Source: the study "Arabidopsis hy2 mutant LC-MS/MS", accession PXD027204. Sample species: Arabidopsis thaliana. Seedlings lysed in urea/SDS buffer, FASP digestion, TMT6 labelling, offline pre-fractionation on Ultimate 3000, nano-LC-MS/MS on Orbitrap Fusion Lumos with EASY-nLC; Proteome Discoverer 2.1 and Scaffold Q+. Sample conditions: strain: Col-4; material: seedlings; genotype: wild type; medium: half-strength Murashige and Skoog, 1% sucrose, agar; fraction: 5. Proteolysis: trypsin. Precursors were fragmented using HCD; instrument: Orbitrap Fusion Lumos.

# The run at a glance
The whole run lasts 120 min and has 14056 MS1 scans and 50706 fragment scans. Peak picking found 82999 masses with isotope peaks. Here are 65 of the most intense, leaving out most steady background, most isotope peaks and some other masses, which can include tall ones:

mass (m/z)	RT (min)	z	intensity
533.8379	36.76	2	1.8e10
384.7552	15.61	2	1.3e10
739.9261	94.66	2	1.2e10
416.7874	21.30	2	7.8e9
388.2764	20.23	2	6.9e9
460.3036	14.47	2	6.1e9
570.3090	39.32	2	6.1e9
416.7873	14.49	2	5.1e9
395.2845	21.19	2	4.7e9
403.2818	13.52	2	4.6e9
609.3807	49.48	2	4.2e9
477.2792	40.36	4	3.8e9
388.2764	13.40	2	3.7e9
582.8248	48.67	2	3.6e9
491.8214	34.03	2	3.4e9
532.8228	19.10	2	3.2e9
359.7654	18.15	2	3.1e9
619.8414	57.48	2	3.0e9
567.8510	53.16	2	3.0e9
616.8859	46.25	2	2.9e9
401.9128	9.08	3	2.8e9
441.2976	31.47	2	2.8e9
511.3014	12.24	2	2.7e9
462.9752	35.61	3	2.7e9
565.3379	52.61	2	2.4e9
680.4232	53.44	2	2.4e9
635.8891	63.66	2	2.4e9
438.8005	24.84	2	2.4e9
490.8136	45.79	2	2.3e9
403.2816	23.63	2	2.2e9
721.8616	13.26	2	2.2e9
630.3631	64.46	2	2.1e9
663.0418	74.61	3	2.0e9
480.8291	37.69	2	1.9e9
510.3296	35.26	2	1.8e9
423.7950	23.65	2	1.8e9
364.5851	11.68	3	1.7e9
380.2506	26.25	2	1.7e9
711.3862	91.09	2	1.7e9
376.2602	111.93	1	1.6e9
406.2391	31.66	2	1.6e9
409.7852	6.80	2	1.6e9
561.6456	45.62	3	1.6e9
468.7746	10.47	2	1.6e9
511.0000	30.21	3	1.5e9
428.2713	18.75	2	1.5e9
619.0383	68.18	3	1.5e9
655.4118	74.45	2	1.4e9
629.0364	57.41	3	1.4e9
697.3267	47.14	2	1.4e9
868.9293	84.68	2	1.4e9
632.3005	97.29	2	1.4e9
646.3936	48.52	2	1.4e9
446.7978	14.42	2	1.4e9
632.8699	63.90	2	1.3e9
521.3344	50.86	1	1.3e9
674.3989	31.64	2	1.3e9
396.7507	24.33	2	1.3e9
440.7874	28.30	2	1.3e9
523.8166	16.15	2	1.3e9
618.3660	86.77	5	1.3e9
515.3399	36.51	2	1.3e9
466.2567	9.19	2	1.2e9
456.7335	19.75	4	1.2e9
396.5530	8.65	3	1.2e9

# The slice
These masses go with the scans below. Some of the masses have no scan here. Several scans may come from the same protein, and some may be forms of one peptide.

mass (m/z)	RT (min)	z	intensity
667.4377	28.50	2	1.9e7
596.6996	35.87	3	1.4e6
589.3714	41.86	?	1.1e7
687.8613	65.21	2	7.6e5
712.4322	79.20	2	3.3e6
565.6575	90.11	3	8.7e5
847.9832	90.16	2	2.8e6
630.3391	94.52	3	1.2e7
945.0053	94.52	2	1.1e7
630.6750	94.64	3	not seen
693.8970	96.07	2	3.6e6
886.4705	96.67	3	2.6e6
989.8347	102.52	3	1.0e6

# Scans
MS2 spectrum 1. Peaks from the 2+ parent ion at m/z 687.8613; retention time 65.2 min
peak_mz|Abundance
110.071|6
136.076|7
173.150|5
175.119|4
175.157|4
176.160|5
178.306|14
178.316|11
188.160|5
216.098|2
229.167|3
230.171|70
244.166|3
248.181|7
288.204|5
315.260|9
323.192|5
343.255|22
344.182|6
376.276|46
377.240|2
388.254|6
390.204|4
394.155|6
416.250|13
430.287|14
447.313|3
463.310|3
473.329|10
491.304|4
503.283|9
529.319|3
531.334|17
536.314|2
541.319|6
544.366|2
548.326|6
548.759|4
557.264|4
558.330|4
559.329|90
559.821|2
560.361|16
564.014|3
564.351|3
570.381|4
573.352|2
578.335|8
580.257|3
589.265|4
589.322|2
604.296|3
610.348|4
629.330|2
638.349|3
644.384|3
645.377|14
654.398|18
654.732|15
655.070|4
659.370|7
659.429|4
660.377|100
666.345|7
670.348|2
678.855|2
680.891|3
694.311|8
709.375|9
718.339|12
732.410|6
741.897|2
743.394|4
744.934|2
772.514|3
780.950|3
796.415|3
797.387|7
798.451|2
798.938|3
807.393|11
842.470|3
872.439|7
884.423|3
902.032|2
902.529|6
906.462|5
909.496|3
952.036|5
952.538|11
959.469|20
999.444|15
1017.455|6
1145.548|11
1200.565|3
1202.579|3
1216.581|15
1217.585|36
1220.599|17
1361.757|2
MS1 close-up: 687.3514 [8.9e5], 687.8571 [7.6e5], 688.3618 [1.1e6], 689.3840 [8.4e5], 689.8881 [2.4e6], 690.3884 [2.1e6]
Match: (+229.16)-WSYMSDK(+229.16) (prob. 0.99)
From: HGL1 (AXX17_At3g25510, A0A178VA43)
Peaks accounted for: 230.171 (intact tag); 376.276 (y1); 959.469 (y6); 999.444 (b6); 416.250 (b1); 503.283 (b2); 709.375 (y4); 578.335 (y3); 666.345 (b3); 872.439 (y5); 797.387 (b4); 136.076 (imm(Y)); 388.254 (a1); 491.304 (y2); 638.349 (a3); 884.423 (b5); 678.855 (p-H2O²⁺)

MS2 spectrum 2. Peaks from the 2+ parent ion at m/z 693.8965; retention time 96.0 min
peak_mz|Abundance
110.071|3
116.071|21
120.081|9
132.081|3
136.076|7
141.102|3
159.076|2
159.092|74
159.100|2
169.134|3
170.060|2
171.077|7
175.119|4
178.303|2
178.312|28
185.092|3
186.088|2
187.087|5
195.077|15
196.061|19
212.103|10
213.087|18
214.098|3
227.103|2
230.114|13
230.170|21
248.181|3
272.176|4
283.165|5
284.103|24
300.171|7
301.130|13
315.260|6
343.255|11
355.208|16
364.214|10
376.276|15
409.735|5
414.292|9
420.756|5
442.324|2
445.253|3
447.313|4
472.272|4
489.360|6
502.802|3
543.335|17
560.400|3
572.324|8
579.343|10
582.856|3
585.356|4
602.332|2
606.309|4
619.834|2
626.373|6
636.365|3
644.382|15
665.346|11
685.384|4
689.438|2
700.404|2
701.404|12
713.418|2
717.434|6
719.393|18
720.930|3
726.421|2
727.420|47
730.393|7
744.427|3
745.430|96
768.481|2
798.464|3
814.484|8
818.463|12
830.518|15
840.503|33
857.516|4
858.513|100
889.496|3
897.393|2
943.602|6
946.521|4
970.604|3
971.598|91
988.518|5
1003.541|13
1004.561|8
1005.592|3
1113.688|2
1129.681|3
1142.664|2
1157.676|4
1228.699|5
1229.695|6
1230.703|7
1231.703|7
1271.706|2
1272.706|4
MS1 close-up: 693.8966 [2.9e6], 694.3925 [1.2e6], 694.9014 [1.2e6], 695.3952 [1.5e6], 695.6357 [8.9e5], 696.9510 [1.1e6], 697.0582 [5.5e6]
Match: (+229.16)-IAETTLLWNP (prob. 0.70) / (+229.16)-IAETTILWNP (prob. 0.30)
I/L variants: identical fragment masses.
From: Glutamine synthetase cytosolic isozyme 1-2 (GLN1-2, Q8LCE1) (or a close relative)
Peaks accounted for, taking the likeliest candidate: 858.513 (b6); 745.430 (b5); 971.598 (b7); 159.092 (imm(W)); 727.420 (b5-H2O); 840.503 (b6-H2O); 116.071 (y1); 230.170 (intact tag); 213.087 (y2-NH3); 543.335 (b3); 644.382 (b4); 830.518 (a6); 230.114 (y2); 301.130 (int WN); 343.255 (b1); 212.103 (y2-H2O); 414.292 (b2); 300.171 (int LW); 315.260 (a1); 717.434 (a5); 626.373 (b4-H2O); 943.602 (a7); 685.384 (p-NH3²⁺); 272.176 (int LW-CO); 1157.676 (b8); 1129.681 (a8)

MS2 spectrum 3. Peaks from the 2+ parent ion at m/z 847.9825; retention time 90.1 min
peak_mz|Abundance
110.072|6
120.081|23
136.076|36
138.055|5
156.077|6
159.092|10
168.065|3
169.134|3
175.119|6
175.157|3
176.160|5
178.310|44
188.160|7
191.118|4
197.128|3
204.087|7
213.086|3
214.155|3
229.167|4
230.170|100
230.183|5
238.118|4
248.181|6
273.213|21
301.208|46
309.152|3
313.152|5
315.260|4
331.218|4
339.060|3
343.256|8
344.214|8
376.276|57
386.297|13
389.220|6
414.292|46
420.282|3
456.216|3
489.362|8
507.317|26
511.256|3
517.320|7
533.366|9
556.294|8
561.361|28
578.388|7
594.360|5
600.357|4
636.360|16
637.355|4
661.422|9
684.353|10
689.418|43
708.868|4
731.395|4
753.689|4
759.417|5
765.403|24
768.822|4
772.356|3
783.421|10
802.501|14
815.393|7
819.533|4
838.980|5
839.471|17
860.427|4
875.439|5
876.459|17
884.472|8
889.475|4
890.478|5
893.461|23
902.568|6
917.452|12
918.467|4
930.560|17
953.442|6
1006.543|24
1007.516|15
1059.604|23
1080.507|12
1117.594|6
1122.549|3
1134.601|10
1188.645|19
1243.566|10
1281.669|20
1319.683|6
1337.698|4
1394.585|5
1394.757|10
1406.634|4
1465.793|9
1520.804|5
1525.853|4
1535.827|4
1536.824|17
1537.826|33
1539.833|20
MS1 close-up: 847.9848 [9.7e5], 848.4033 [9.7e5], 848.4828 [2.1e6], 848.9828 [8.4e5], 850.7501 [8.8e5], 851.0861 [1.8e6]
Match: (+229.16)-ALFQLQEEMK(+229.16) (prob. 0.99)
From: DNAJ heat shock N-terminal domain-containing protein (At1g21080, F4HWD5)
Peaks accounted for: 230.170 (intact tag); 376.276 (y1); 301.208 (b1); 414.292 (b2); 689.418 (b4); 561.361 (b3); 507.317 (y2); 1006.543 (y6); 765.403 (y4); 893.461 (y5); 1059.604 (b7); 120.081 (imm(F)); 273.213 (a1); 1281.669 (y8); 1188.645 (b8); 839.471 (p-NH3²⁺); 930.560 (b6); 636.360 (y3); 802.501 (b5); 386.297 (a2); 1394.757 (y9); 1134.601 (y7); 533.366 (a3); 661.422 (a4); 1319.683 (b9); 902.568 (a6); 389.220 (int LFQ); 838.980 (p-H2O²⁺)

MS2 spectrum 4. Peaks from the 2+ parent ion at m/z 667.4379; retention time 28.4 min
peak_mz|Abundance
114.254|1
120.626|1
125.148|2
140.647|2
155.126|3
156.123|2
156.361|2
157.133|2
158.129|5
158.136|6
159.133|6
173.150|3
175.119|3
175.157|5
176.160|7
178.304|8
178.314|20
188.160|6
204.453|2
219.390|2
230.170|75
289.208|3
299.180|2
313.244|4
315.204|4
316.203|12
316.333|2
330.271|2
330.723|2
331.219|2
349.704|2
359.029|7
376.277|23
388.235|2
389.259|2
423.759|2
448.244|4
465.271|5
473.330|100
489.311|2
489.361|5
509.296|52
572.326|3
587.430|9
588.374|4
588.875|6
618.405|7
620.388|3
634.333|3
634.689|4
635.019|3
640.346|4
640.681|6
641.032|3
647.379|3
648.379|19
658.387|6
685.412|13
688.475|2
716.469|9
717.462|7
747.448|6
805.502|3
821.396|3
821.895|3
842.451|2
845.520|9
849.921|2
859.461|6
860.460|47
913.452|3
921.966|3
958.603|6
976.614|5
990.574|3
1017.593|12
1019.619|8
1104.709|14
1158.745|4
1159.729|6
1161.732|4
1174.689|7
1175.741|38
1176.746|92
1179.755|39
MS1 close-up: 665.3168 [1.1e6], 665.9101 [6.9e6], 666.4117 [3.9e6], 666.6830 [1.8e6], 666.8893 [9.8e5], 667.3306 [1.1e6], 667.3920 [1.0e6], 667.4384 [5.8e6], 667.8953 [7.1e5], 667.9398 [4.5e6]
Match: none found

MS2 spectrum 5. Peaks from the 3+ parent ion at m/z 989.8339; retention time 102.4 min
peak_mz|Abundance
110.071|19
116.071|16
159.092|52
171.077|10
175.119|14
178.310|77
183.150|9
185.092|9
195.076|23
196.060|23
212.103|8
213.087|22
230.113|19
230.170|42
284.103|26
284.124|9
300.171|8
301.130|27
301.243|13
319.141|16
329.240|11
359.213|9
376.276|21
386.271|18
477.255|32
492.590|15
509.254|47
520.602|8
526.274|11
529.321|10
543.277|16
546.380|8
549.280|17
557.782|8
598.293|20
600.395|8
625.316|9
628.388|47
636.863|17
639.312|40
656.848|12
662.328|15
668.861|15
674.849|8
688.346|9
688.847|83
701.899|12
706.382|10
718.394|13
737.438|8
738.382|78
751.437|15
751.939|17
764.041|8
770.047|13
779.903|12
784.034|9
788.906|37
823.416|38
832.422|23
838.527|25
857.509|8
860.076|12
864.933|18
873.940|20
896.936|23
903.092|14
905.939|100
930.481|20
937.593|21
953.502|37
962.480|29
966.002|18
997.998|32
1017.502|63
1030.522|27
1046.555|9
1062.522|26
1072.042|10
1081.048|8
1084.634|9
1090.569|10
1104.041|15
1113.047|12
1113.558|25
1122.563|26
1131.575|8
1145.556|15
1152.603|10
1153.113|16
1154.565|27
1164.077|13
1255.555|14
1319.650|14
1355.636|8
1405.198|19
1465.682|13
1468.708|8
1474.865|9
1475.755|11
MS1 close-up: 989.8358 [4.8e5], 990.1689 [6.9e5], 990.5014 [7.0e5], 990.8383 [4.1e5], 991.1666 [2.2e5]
Match: (+229.16)-RPASNM(+15.99)DPYVVTSM(+15.99)IAETTLLWNP (prob. 0.99)
From: Glutamine synthetase cytosolic isozyme 1-2 (GLN1-2, Q8LCE1)
Peaks accounted for: 905.939 (b14²⁺); 688.847 (b10²⁺); 738.382 (b11²⁺); 1017.502 (b7); 159.092 (imm(W)); 509.254 (b7²⁺); 230.170 (intact tag); 639.312 (b9²⁺); 823.416 (b13-H2O²⁺); 953.502 (b7-CH4SO); 788.906 (b12²⁺); 997.998 (b16²⁺); 962.480 (b15²⁺); 1154.565 (b19-H2O²⁺); 301.130 (int WN); 1062.522 (b17²⁺); 1113.558 (b18²⁺ isotope); 832.422 (b13²⁺); 896.936 (b14-H2O²⁺); 213.087 (y2-NH3); 230.113 (y2); 386.271 (b1); 116.071 (y1); 1104.041 (b18-H2O²⁺); 779.903 (b12-H2O²⁺); 1113.047 (b18²⁺); 1475.755 (b11); 557.782 (b8²⁺); 300.171 (int LW); 212.103 (y2-H2O)

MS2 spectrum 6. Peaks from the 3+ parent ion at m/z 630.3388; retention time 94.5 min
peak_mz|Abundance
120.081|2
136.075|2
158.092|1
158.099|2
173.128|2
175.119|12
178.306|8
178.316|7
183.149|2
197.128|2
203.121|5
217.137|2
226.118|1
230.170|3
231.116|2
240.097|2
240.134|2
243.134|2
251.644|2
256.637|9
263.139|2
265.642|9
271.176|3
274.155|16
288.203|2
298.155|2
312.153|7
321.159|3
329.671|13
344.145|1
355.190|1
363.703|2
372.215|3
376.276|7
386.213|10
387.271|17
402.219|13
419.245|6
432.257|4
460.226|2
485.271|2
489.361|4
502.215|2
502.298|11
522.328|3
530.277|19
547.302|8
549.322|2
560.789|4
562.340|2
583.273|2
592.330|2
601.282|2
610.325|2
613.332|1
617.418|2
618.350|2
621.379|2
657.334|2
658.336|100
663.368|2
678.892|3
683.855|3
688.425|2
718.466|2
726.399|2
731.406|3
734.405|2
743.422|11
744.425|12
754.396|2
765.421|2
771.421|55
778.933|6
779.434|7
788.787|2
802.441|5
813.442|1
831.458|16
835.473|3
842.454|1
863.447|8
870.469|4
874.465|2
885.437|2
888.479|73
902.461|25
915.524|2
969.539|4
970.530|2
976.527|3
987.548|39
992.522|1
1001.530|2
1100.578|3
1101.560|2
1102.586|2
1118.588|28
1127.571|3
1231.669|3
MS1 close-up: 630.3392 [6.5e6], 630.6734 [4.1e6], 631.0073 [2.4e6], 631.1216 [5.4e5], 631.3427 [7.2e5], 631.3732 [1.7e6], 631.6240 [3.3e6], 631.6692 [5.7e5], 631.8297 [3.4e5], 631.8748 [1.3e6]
Match: (+229.16)-GDQQIMVGSLEDVLR (prob. 0.99)
From: Protein TIC 22, chloroplastic (TIC22, Q9SZB2)
Peaks accounted for: 658.336 (b4); 888.479 (y8); 771.421 (b5); 987.548 (y9); 1118.588 (y10); 902.461 (b6); 530.277 (b3); 387.271 (y3); 831.458 (y7); 402.219 (b2); 175.119 (y1); 744.425 (y6); 743.422 (a5); 502.298 (y4); 203.121 (int MV-CO); 870.469 (y8-H2O); 969.539 (y9-H2O); 1231.669 (y11); 230.170 (intact tag); 1127.571 (b9-H2O); 271.176 (y2-NH3); 1100.578 (y10-H2O); 231.116 (int MV); 874.465 (a6); 288.203 (y2); 1001.530 (b7); 485.271 (y4-NH3); 1101.560 (y10-NH3); 243.134 (int LE); 885.437 (b6-NH3); 754.396 (b5-NH3); 613.332 (y5-H2O); 344.145 (int EDV); 813.442 (y7-H2O); 158.092 (y1-NH3)

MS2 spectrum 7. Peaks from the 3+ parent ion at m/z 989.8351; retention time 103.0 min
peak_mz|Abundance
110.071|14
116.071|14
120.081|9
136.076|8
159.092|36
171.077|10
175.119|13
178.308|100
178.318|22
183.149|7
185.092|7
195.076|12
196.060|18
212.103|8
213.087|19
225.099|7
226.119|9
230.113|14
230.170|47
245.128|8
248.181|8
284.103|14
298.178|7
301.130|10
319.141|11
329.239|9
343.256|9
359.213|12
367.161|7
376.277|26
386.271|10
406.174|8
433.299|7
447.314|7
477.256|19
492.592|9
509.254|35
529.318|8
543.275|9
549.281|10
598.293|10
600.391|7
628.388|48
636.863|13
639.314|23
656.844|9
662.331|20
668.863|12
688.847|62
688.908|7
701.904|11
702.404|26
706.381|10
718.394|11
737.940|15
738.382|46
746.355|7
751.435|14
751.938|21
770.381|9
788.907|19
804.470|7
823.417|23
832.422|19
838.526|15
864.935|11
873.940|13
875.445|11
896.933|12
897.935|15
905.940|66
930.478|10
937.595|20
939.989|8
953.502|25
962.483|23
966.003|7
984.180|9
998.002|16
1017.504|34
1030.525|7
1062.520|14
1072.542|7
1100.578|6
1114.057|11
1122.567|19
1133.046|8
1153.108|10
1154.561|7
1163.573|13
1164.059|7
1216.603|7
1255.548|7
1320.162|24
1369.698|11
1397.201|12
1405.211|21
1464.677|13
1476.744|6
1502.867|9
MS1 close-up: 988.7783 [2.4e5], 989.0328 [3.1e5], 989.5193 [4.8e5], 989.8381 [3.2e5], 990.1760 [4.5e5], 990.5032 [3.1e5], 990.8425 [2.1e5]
Same precursor as scan 5. Shared peaks include that scan's b12²⁺, b13²⁺, b14²⁺, b15²⁺, b16²⁺, b17²⁺, y1 and y2.
Match: (+229.16)-RPASNM(+15.99)DPYVVTSM(+15.99)IAETTLLWNP (prob. 0.99)
From: Glutamine synthetase cytosolic isozyme 1-2 (GLN1-2, Q8LCE1)
Peaks accounted for: 905.940 (b14²⁺); 688.847 (b10²⁺); 230.170 (intact tag); 738.382 (b11²⁺); 159.092 (imm(W)); 509.254 (b7²⁺); 1017.504 (b7); 953.502 (b7-CH4SO); 962.483 (b15²⁺); 823.417 (b13-H2O²⁺); 639.314 (b9²⁺); 213.087 (y2-NH3); 832.422 (b13²⁺); 788.907 (b12²⁺); 998.002 (b16²⁺); 116.071 (y1); 230.113 (y2); 1062.520 (b17²⁺); 1163.573 (b19²⁺); 896.933 (b14-H2O²⁺); 1369.698 (b22²⁺); 386.271 (b1); 136.076 (imm(Y)); 212.103 (y2-H2O); 1154.561 (b19-H2O²⁺)

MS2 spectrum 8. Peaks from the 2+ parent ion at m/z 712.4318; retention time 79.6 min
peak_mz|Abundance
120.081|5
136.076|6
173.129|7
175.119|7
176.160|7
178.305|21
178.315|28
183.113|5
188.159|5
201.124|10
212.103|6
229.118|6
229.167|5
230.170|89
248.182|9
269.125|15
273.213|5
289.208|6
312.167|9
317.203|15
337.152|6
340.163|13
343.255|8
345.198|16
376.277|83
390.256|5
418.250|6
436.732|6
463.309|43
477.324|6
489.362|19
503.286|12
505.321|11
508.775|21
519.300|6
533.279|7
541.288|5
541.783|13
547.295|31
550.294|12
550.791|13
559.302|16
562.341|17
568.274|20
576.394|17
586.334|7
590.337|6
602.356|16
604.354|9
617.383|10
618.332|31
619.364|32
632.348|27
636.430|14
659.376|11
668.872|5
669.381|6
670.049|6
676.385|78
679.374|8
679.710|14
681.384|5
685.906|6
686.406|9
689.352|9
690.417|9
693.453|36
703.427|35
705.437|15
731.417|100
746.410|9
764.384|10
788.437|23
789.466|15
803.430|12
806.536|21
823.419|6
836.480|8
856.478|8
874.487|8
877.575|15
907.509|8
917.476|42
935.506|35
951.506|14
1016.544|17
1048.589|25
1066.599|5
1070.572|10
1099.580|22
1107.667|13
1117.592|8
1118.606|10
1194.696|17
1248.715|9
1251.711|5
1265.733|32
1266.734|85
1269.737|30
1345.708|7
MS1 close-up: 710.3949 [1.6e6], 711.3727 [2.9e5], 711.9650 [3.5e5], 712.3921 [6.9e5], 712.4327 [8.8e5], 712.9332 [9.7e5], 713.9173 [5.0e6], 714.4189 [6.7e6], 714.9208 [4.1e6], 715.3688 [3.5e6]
Match: (+229.16)-STEALGFLK(+229.16) (prob. 0.50) / (+229.16)-STEAIGFLK(+229.16) (prob. 0.50)
I/L variants: identical fragment masses.
From: Small ribosomal subunit protein mS81 (rPPR8) (At5g15980, Q8LPF1)
Peaks accounted for, taking the likeliest candidate: 731.417 (b5); 230.170 (intact tag); 376.277 (y1); 693.453 (y4); 935.506 (b7); 703.427 (p-H2O²⁺); 618.332 (b4); 547.295 (b3); 1048.589 (b8); 788.437 (b6); 806.536 (y5); 489.362 (y2); 317.203 (b1); 877.575 (y6); 636.430 (y3); 1107.667 (y8); 907.509 (a7); 519.300 (a3); 590.337 (a4); 289.208 (a1); 418.250 (b2); 120.081 (imm(F)); 390.256 (a2)

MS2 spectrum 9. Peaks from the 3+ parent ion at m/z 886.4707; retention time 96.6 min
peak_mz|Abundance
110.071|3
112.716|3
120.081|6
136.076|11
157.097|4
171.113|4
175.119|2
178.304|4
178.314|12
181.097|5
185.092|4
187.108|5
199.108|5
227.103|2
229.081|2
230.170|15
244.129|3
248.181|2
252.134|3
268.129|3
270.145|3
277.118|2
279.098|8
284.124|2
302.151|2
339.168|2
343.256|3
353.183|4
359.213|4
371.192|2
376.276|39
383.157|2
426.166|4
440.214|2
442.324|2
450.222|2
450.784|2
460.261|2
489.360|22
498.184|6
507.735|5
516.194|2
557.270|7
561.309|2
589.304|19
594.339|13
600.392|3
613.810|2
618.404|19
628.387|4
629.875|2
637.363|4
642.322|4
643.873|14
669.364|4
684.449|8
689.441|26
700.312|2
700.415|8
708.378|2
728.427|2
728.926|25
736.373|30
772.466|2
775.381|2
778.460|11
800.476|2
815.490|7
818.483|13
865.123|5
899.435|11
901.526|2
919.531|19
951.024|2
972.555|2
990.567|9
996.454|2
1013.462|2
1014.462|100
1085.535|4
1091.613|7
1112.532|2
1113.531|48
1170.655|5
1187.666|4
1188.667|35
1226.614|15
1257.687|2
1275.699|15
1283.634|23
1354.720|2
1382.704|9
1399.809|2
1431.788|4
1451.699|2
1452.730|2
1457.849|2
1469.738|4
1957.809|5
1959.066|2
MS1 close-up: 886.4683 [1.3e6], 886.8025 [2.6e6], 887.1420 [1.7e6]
Match: (+229.16)-ETEFYDVLGVSPTATEAEIK(+229.16) (prob. 0.99)
From: DNAJ heat shock N-terminal domain-containing protein (At1g21080, F4HWD5)
Peaks accounted for: 1014.462 (b6); 1113.531 (b7); 376.276 (y1); 1188.667 (y9); 736.373 (b4); 689.441 (y4); 1283.634 (b9); 489.360 (y2); 919.531 (y6); 589.304 (b3); 618.404 (y3); 230.170 (intact tag); 1226.614 (b8); 1275.699 (y10); 818.483 (y5); 136.076 (imm(Y)); 899.435 (b5); 990.567 (y7); 1382.704 (b10); 279.098 (int YD); 1091.613 (y8); 120.081 (imm(F)); 181.097 (int PT-H2O); 1170.655 (y9-H2O); 187.108 (int VS); 199.108 (int PT); 1469.738 (b11); 359.213 (b1); 1431.788 (y12); 1085.535 (a7); 426.166 (int FYD); 171.113 (int LG); 157.097 (int GV); 185.092 (int SP); 252.134 (int PTA-H2O); 244.129 (int GVS); 600.392 (y3-H2O); 270.145 (int PTA); 1257.687 (y10-H2O); 371.192 (int PTAT); 460.261 (b2); 996.454 (b6-H2O); 972.555 (y7-H2O); 708.378 (a4); 800.476 (y5-H2O); 561.309 (a3); 277.118 (int EF); 901.526 (y6-H2O)

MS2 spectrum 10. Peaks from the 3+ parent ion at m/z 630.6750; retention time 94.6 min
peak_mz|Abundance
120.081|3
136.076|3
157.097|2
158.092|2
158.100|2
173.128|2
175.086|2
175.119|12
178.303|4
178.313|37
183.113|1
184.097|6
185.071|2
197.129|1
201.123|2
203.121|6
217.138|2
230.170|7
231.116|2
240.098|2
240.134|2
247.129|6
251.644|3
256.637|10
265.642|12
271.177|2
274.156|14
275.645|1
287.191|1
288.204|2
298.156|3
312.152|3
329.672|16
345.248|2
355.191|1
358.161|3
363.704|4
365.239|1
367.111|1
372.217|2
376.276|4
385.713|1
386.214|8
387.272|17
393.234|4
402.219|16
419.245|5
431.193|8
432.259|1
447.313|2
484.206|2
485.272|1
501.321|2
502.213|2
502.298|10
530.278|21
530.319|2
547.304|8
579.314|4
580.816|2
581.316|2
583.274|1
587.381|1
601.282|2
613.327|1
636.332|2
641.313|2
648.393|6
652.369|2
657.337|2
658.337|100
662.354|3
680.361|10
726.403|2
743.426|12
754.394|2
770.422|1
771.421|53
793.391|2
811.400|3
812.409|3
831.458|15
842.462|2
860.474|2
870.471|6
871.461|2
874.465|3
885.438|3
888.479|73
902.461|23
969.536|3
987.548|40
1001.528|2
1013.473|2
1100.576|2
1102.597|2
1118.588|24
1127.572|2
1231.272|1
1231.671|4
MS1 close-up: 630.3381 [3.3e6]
Match: (+229.16)-GDQQIMVGSLEDVLR as its M+1 isotope (prob. 0.99)
From: Protein TIC 22, chloroplastic (TIC22, Q9SZB2)
Peaks accounted for: 658.337 (b4); 888.479 (y8); 771.421 (b5); 987.548 (y9); 1118.588 (y10); 902.461 (b6); 530.278 (b3); 387.272 (y3); 402.219 (b2); 831.458 (y7); 175.119 (y1); 743.426 (a5); 502.298 (y4); 230.170 (intact tag); 203.121 (int MV-CO); 870.471 (y8-H2O); 1231.671 (y11); 874.465 (a6); 969.536 (y9-H2O); 358.161 (int LED); 885.438 (b6-NH3); 288.204 (y2); 754.394 (b5-NH3); 271.177 (y2-NH3); 871.461 (y8-NH3); 1127.572 (b9-H2O); 1001.528 (b7); 201.123 (int SL); 1100.576 (y10-H2O); 173.128 (int SL-CO); 157.097 (int VG); 231.116 (int MV); 158.092 (y1-NH3); 641.313 (b4-NH3); 287.191 (b1); 613.327 (y5-H2O); 485.272 (y4-NH3); 183.113 (int SL-H2O)

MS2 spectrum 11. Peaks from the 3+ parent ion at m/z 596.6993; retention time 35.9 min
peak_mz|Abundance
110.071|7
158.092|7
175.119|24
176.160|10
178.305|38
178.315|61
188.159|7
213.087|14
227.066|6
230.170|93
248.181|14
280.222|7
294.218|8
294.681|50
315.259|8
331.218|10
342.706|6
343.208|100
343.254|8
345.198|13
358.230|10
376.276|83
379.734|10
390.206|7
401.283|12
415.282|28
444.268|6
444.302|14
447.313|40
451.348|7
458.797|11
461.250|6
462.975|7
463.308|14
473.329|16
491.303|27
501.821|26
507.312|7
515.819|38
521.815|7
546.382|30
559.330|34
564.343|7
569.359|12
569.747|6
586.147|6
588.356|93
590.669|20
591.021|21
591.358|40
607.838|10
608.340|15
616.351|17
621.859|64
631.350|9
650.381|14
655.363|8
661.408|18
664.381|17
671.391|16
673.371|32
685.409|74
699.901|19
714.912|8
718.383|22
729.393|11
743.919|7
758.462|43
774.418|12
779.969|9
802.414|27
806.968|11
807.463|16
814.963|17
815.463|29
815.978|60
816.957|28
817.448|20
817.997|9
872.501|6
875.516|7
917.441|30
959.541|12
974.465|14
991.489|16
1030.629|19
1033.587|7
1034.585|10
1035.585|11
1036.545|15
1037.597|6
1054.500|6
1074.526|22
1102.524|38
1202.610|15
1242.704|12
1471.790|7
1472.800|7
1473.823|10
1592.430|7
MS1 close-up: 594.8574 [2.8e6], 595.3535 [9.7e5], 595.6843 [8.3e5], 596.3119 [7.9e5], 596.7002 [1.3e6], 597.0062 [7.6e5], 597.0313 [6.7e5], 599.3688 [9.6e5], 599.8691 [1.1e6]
Match: (+229.16)-K(+229.16)LESNPDVAK(+229.16) (prob. 0.99)
From: Small ribosomal subunit protein mS81 (rPPR8) (At5g15980, Q8LPF1)
Peaks accounted for: 230.170 (intact tag); 376.276 (y1); 621.859 (b7²⁺); 758.462 (y5); 591.358 (p-NH3³⁺ isotope); 447.313 (y2); 515.819 (b5²⁺); 546.382 (y3); 415.282 (b3²⁺); 591.021 (p-NH3³⁺); 1030.629 (b5); 661.408 (y4); 671.391 (b8²⁺); 959.541 (y7); 1242.704 (b7); 458.797 (b4²⁺); 379.734 (y5²⁺); 294.218 (b1²⁺); 564.343 (b6²⁺); 872.501 (y6)
Probable co-eluting peptide: (+229.16)-TLDGGEDGQPPDK(+229.16) (3+, m/z 596.31): 444.302 (b2); 491.303 (y2); 559.330 (b3); 588.356 (y3); 616.351 (b4); 673.371 (b5); 685.409 (y4); 802.414 (b6); 917.441 (b7); 974.465 (b8); 1102.524 (b9)

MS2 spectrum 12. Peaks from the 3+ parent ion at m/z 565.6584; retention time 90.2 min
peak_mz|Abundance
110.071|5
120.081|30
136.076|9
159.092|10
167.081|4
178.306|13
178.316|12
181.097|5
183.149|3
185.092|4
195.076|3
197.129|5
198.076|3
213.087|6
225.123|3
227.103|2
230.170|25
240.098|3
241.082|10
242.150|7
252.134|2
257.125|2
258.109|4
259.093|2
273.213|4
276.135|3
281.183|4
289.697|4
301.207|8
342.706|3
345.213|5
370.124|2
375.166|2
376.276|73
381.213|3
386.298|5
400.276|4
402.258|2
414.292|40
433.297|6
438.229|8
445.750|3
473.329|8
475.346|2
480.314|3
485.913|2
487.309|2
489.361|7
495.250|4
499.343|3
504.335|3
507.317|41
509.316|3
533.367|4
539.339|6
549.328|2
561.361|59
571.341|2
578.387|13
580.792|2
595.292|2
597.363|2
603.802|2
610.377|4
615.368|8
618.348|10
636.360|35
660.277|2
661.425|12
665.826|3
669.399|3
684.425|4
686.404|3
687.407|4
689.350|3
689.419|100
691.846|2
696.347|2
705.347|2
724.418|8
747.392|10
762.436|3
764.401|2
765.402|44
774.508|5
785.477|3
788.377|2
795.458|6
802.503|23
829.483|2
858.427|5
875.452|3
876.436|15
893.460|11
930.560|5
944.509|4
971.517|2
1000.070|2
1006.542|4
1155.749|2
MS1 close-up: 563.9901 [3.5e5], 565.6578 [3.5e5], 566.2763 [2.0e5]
The same neutral mass as scan 3, at another charge and at about the same time. The peaks in common include scan 3's b5, b6, y1, y2, y3, y4, y5 and y6.
Match: (+229.16)-ALFQLQEEMK(+229.16) (prob. 0.99)
From: DNAJ heat shock N-terminal domain-containing protein (At1g21080, F4HWD5)
Peaks accounted for: 689.419 (b4); 376.276 (y1); 561.361 (b3); 765.402 (y4); 507.317 (y2); 414.292 (b2); 636.360 (y3); 120.081 (imm(F)); 230.170 (intact tag); 802.503 (b5); 876.436 (y5-NH3); 661.425 (a4); 893.460 (y5); 618.348 (y3-H2O); 241.082 (int EE-H2O); 747.392 (y4-H2O); 301.207 (b1); 438.229 (y5-H2O²⁺); 242.150 (int QL); 386.298 (a2); 774.508 (a5); 930.560 (b6); 533.367 (a3); 273.213 (a1); 258.109 (int QE); 1006.542 (y6); 875.452 (y5-H2O); 276.135 (int FQ); 785.477 (b5-NH3); 240.098 (int QE-H2O); 259.093 (int EE)

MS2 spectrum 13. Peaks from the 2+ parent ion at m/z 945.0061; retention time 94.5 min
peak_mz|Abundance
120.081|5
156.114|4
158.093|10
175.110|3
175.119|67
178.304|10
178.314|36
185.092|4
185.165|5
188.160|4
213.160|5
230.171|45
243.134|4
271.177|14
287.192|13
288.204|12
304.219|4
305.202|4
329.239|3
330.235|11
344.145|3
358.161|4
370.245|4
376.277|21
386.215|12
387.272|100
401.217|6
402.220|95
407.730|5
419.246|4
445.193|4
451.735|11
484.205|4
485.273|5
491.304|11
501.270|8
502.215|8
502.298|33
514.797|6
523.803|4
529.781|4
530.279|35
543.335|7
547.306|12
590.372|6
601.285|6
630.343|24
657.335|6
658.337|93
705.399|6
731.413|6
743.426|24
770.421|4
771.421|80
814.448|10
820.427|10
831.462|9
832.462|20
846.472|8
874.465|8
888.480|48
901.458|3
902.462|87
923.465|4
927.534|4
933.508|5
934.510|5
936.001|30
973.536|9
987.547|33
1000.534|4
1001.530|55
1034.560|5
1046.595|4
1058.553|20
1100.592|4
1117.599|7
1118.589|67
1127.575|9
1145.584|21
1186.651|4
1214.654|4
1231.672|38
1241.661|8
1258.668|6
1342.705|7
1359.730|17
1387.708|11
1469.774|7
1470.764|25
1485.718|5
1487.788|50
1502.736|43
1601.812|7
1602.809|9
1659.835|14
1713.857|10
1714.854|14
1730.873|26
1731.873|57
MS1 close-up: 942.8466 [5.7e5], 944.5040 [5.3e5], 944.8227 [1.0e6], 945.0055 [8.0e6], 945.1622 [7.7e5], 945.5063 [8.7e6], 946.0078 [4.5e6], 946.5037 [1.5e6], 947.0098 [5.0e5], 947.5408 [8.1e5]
The same neutral mass as scan 6, at another charge and at about the same time. The peaks in common include that scan's y2, y3, y4, y7, y8, y9, y10 and y11.
Match: (+229.16)-GDQQIMVGSLEDVLR (prob. 0.99)
From: Protein TIC 22, chloroplastic (TIC22, Q9SZB2)
Peaks accounted for: 387.272 (y3); 402.220 (b2); 658.337 (b4); 902.462 (b6); 771.421 (b5); 175.119 (y1); 1118.589 (y10); 1001.530 (b7); 1487.788 (y13); 888.480 (y8); 230.171 (intact tag); 1502.736 (b12); 1231.672 (y11); 530.279 (b3); 502.298 (y4); 987.547 (y9); 936.001 (p-H2O²⁺); 1470.764 (y13-NH3); 630.343 (a4); 743.426 (a5); 1145.584 (b9); 1058.553 (b8); 1359.730 (y12); 271.177 (y2-NH3); 287.192 (b1); 288.204 (y2); 1387.708 (b11); 158.093 (y1-NH3); 1602.809 (y14); 1127.575 (b9-H2O); 973.536 (a7); 831.462 (y7); 874.465 (a6); 1342.705 (y12-NH3); 1469.774 (y13-H2O); 1601.812 (b13); 1258.668 (b10); 213.160 (int VL); 185.165 (int VL-CO); 1485.718 (b12-NH3); 485.273 (y4-NH3); 1214.654 (y11-NH3); 370.245 (y3-NH3); 243.134 (int LE); 445.193 (int SLED); 358.161 (int LED); 344.145 (int EDV)

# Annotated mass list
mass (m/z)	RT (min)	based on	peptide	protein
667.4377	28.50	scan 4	unknown	-
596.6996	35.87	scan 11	(+229.16)-K(+229.16)LESNPDVAK(+229.16)	At5g15980
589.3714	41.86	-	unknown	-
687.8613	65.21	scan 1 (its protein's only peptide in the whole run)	(+229.16)-WSYMSDK(+229.16)	HGL1 (A0A178VA43) (rests on one peptide)
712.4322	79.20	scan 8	(+229.16)-STEALGFLK(+229.16) (I or L uncertain)	At5g15980
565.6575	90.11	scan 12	(+229.16)-ALFQLQEEMK(+229.16)	DNAJ heat shock N-terminal domain-containing protein (F4HWD5)
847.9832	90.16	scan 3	(+229.16)-ALFQLQEEMK(+229.16)	DNAJ heat shock N-terminal domain-containing protein (F4HWD5)
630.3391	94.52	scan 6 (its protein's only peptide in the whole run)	(+229.16)-GDQQIMVGSLEDVLR	TIC22 (rests on one peptide)
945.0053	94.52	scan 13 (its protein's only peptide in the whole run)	(+229.16)-GDQQIMVGSLEDVLR	TIC22 (rests on one peptide)
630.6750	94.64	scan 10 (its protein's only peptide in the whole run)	(+229.16)-GDQQIMVGSLEDVLR as its M+1 isotope	TIC22 (rests on one peptide)
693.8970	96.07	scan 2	(+229.16)-IAETTLLWNP (I or L uncertain)	GLN1-2 (or a close relative)
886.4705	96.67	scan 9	(+229.16)-ETEFYDVLGVSPTATEAEIK(+229.16)	DNAJ heat shock N-terminal domain-containing protein (F4HWD5)
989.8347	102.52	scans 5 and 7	(+229.16)-RPASNM(+15.99)DPYVVTSM(+15.99)IAETTLLWNP	GLN1-2

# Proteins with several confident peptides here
- Scans 2, 5 and 7: 2 peptides of Glutamine synthetase cytosolic isozyme 1-2 (GLN1-2, Q8LCE1). These scans cover residues 333-356 of its 356 residues. 1 of the peptides could also come from a close relative.
- Scans 3, 9 and 12: 2 peptides of DNAJ heat shock N-terminal domain-containing protein (At1g21080, F4HWD5). These scans cover residues 4-23 and 228-237 of its 400 residues.
- Scans 8 and 11: 2 peptides of Small ribosomal subunit protein mS81 (rPPR8) (At5g15980, Q8LPF1). These scans cover residues 125-134 and 592-600 of its 668 residues.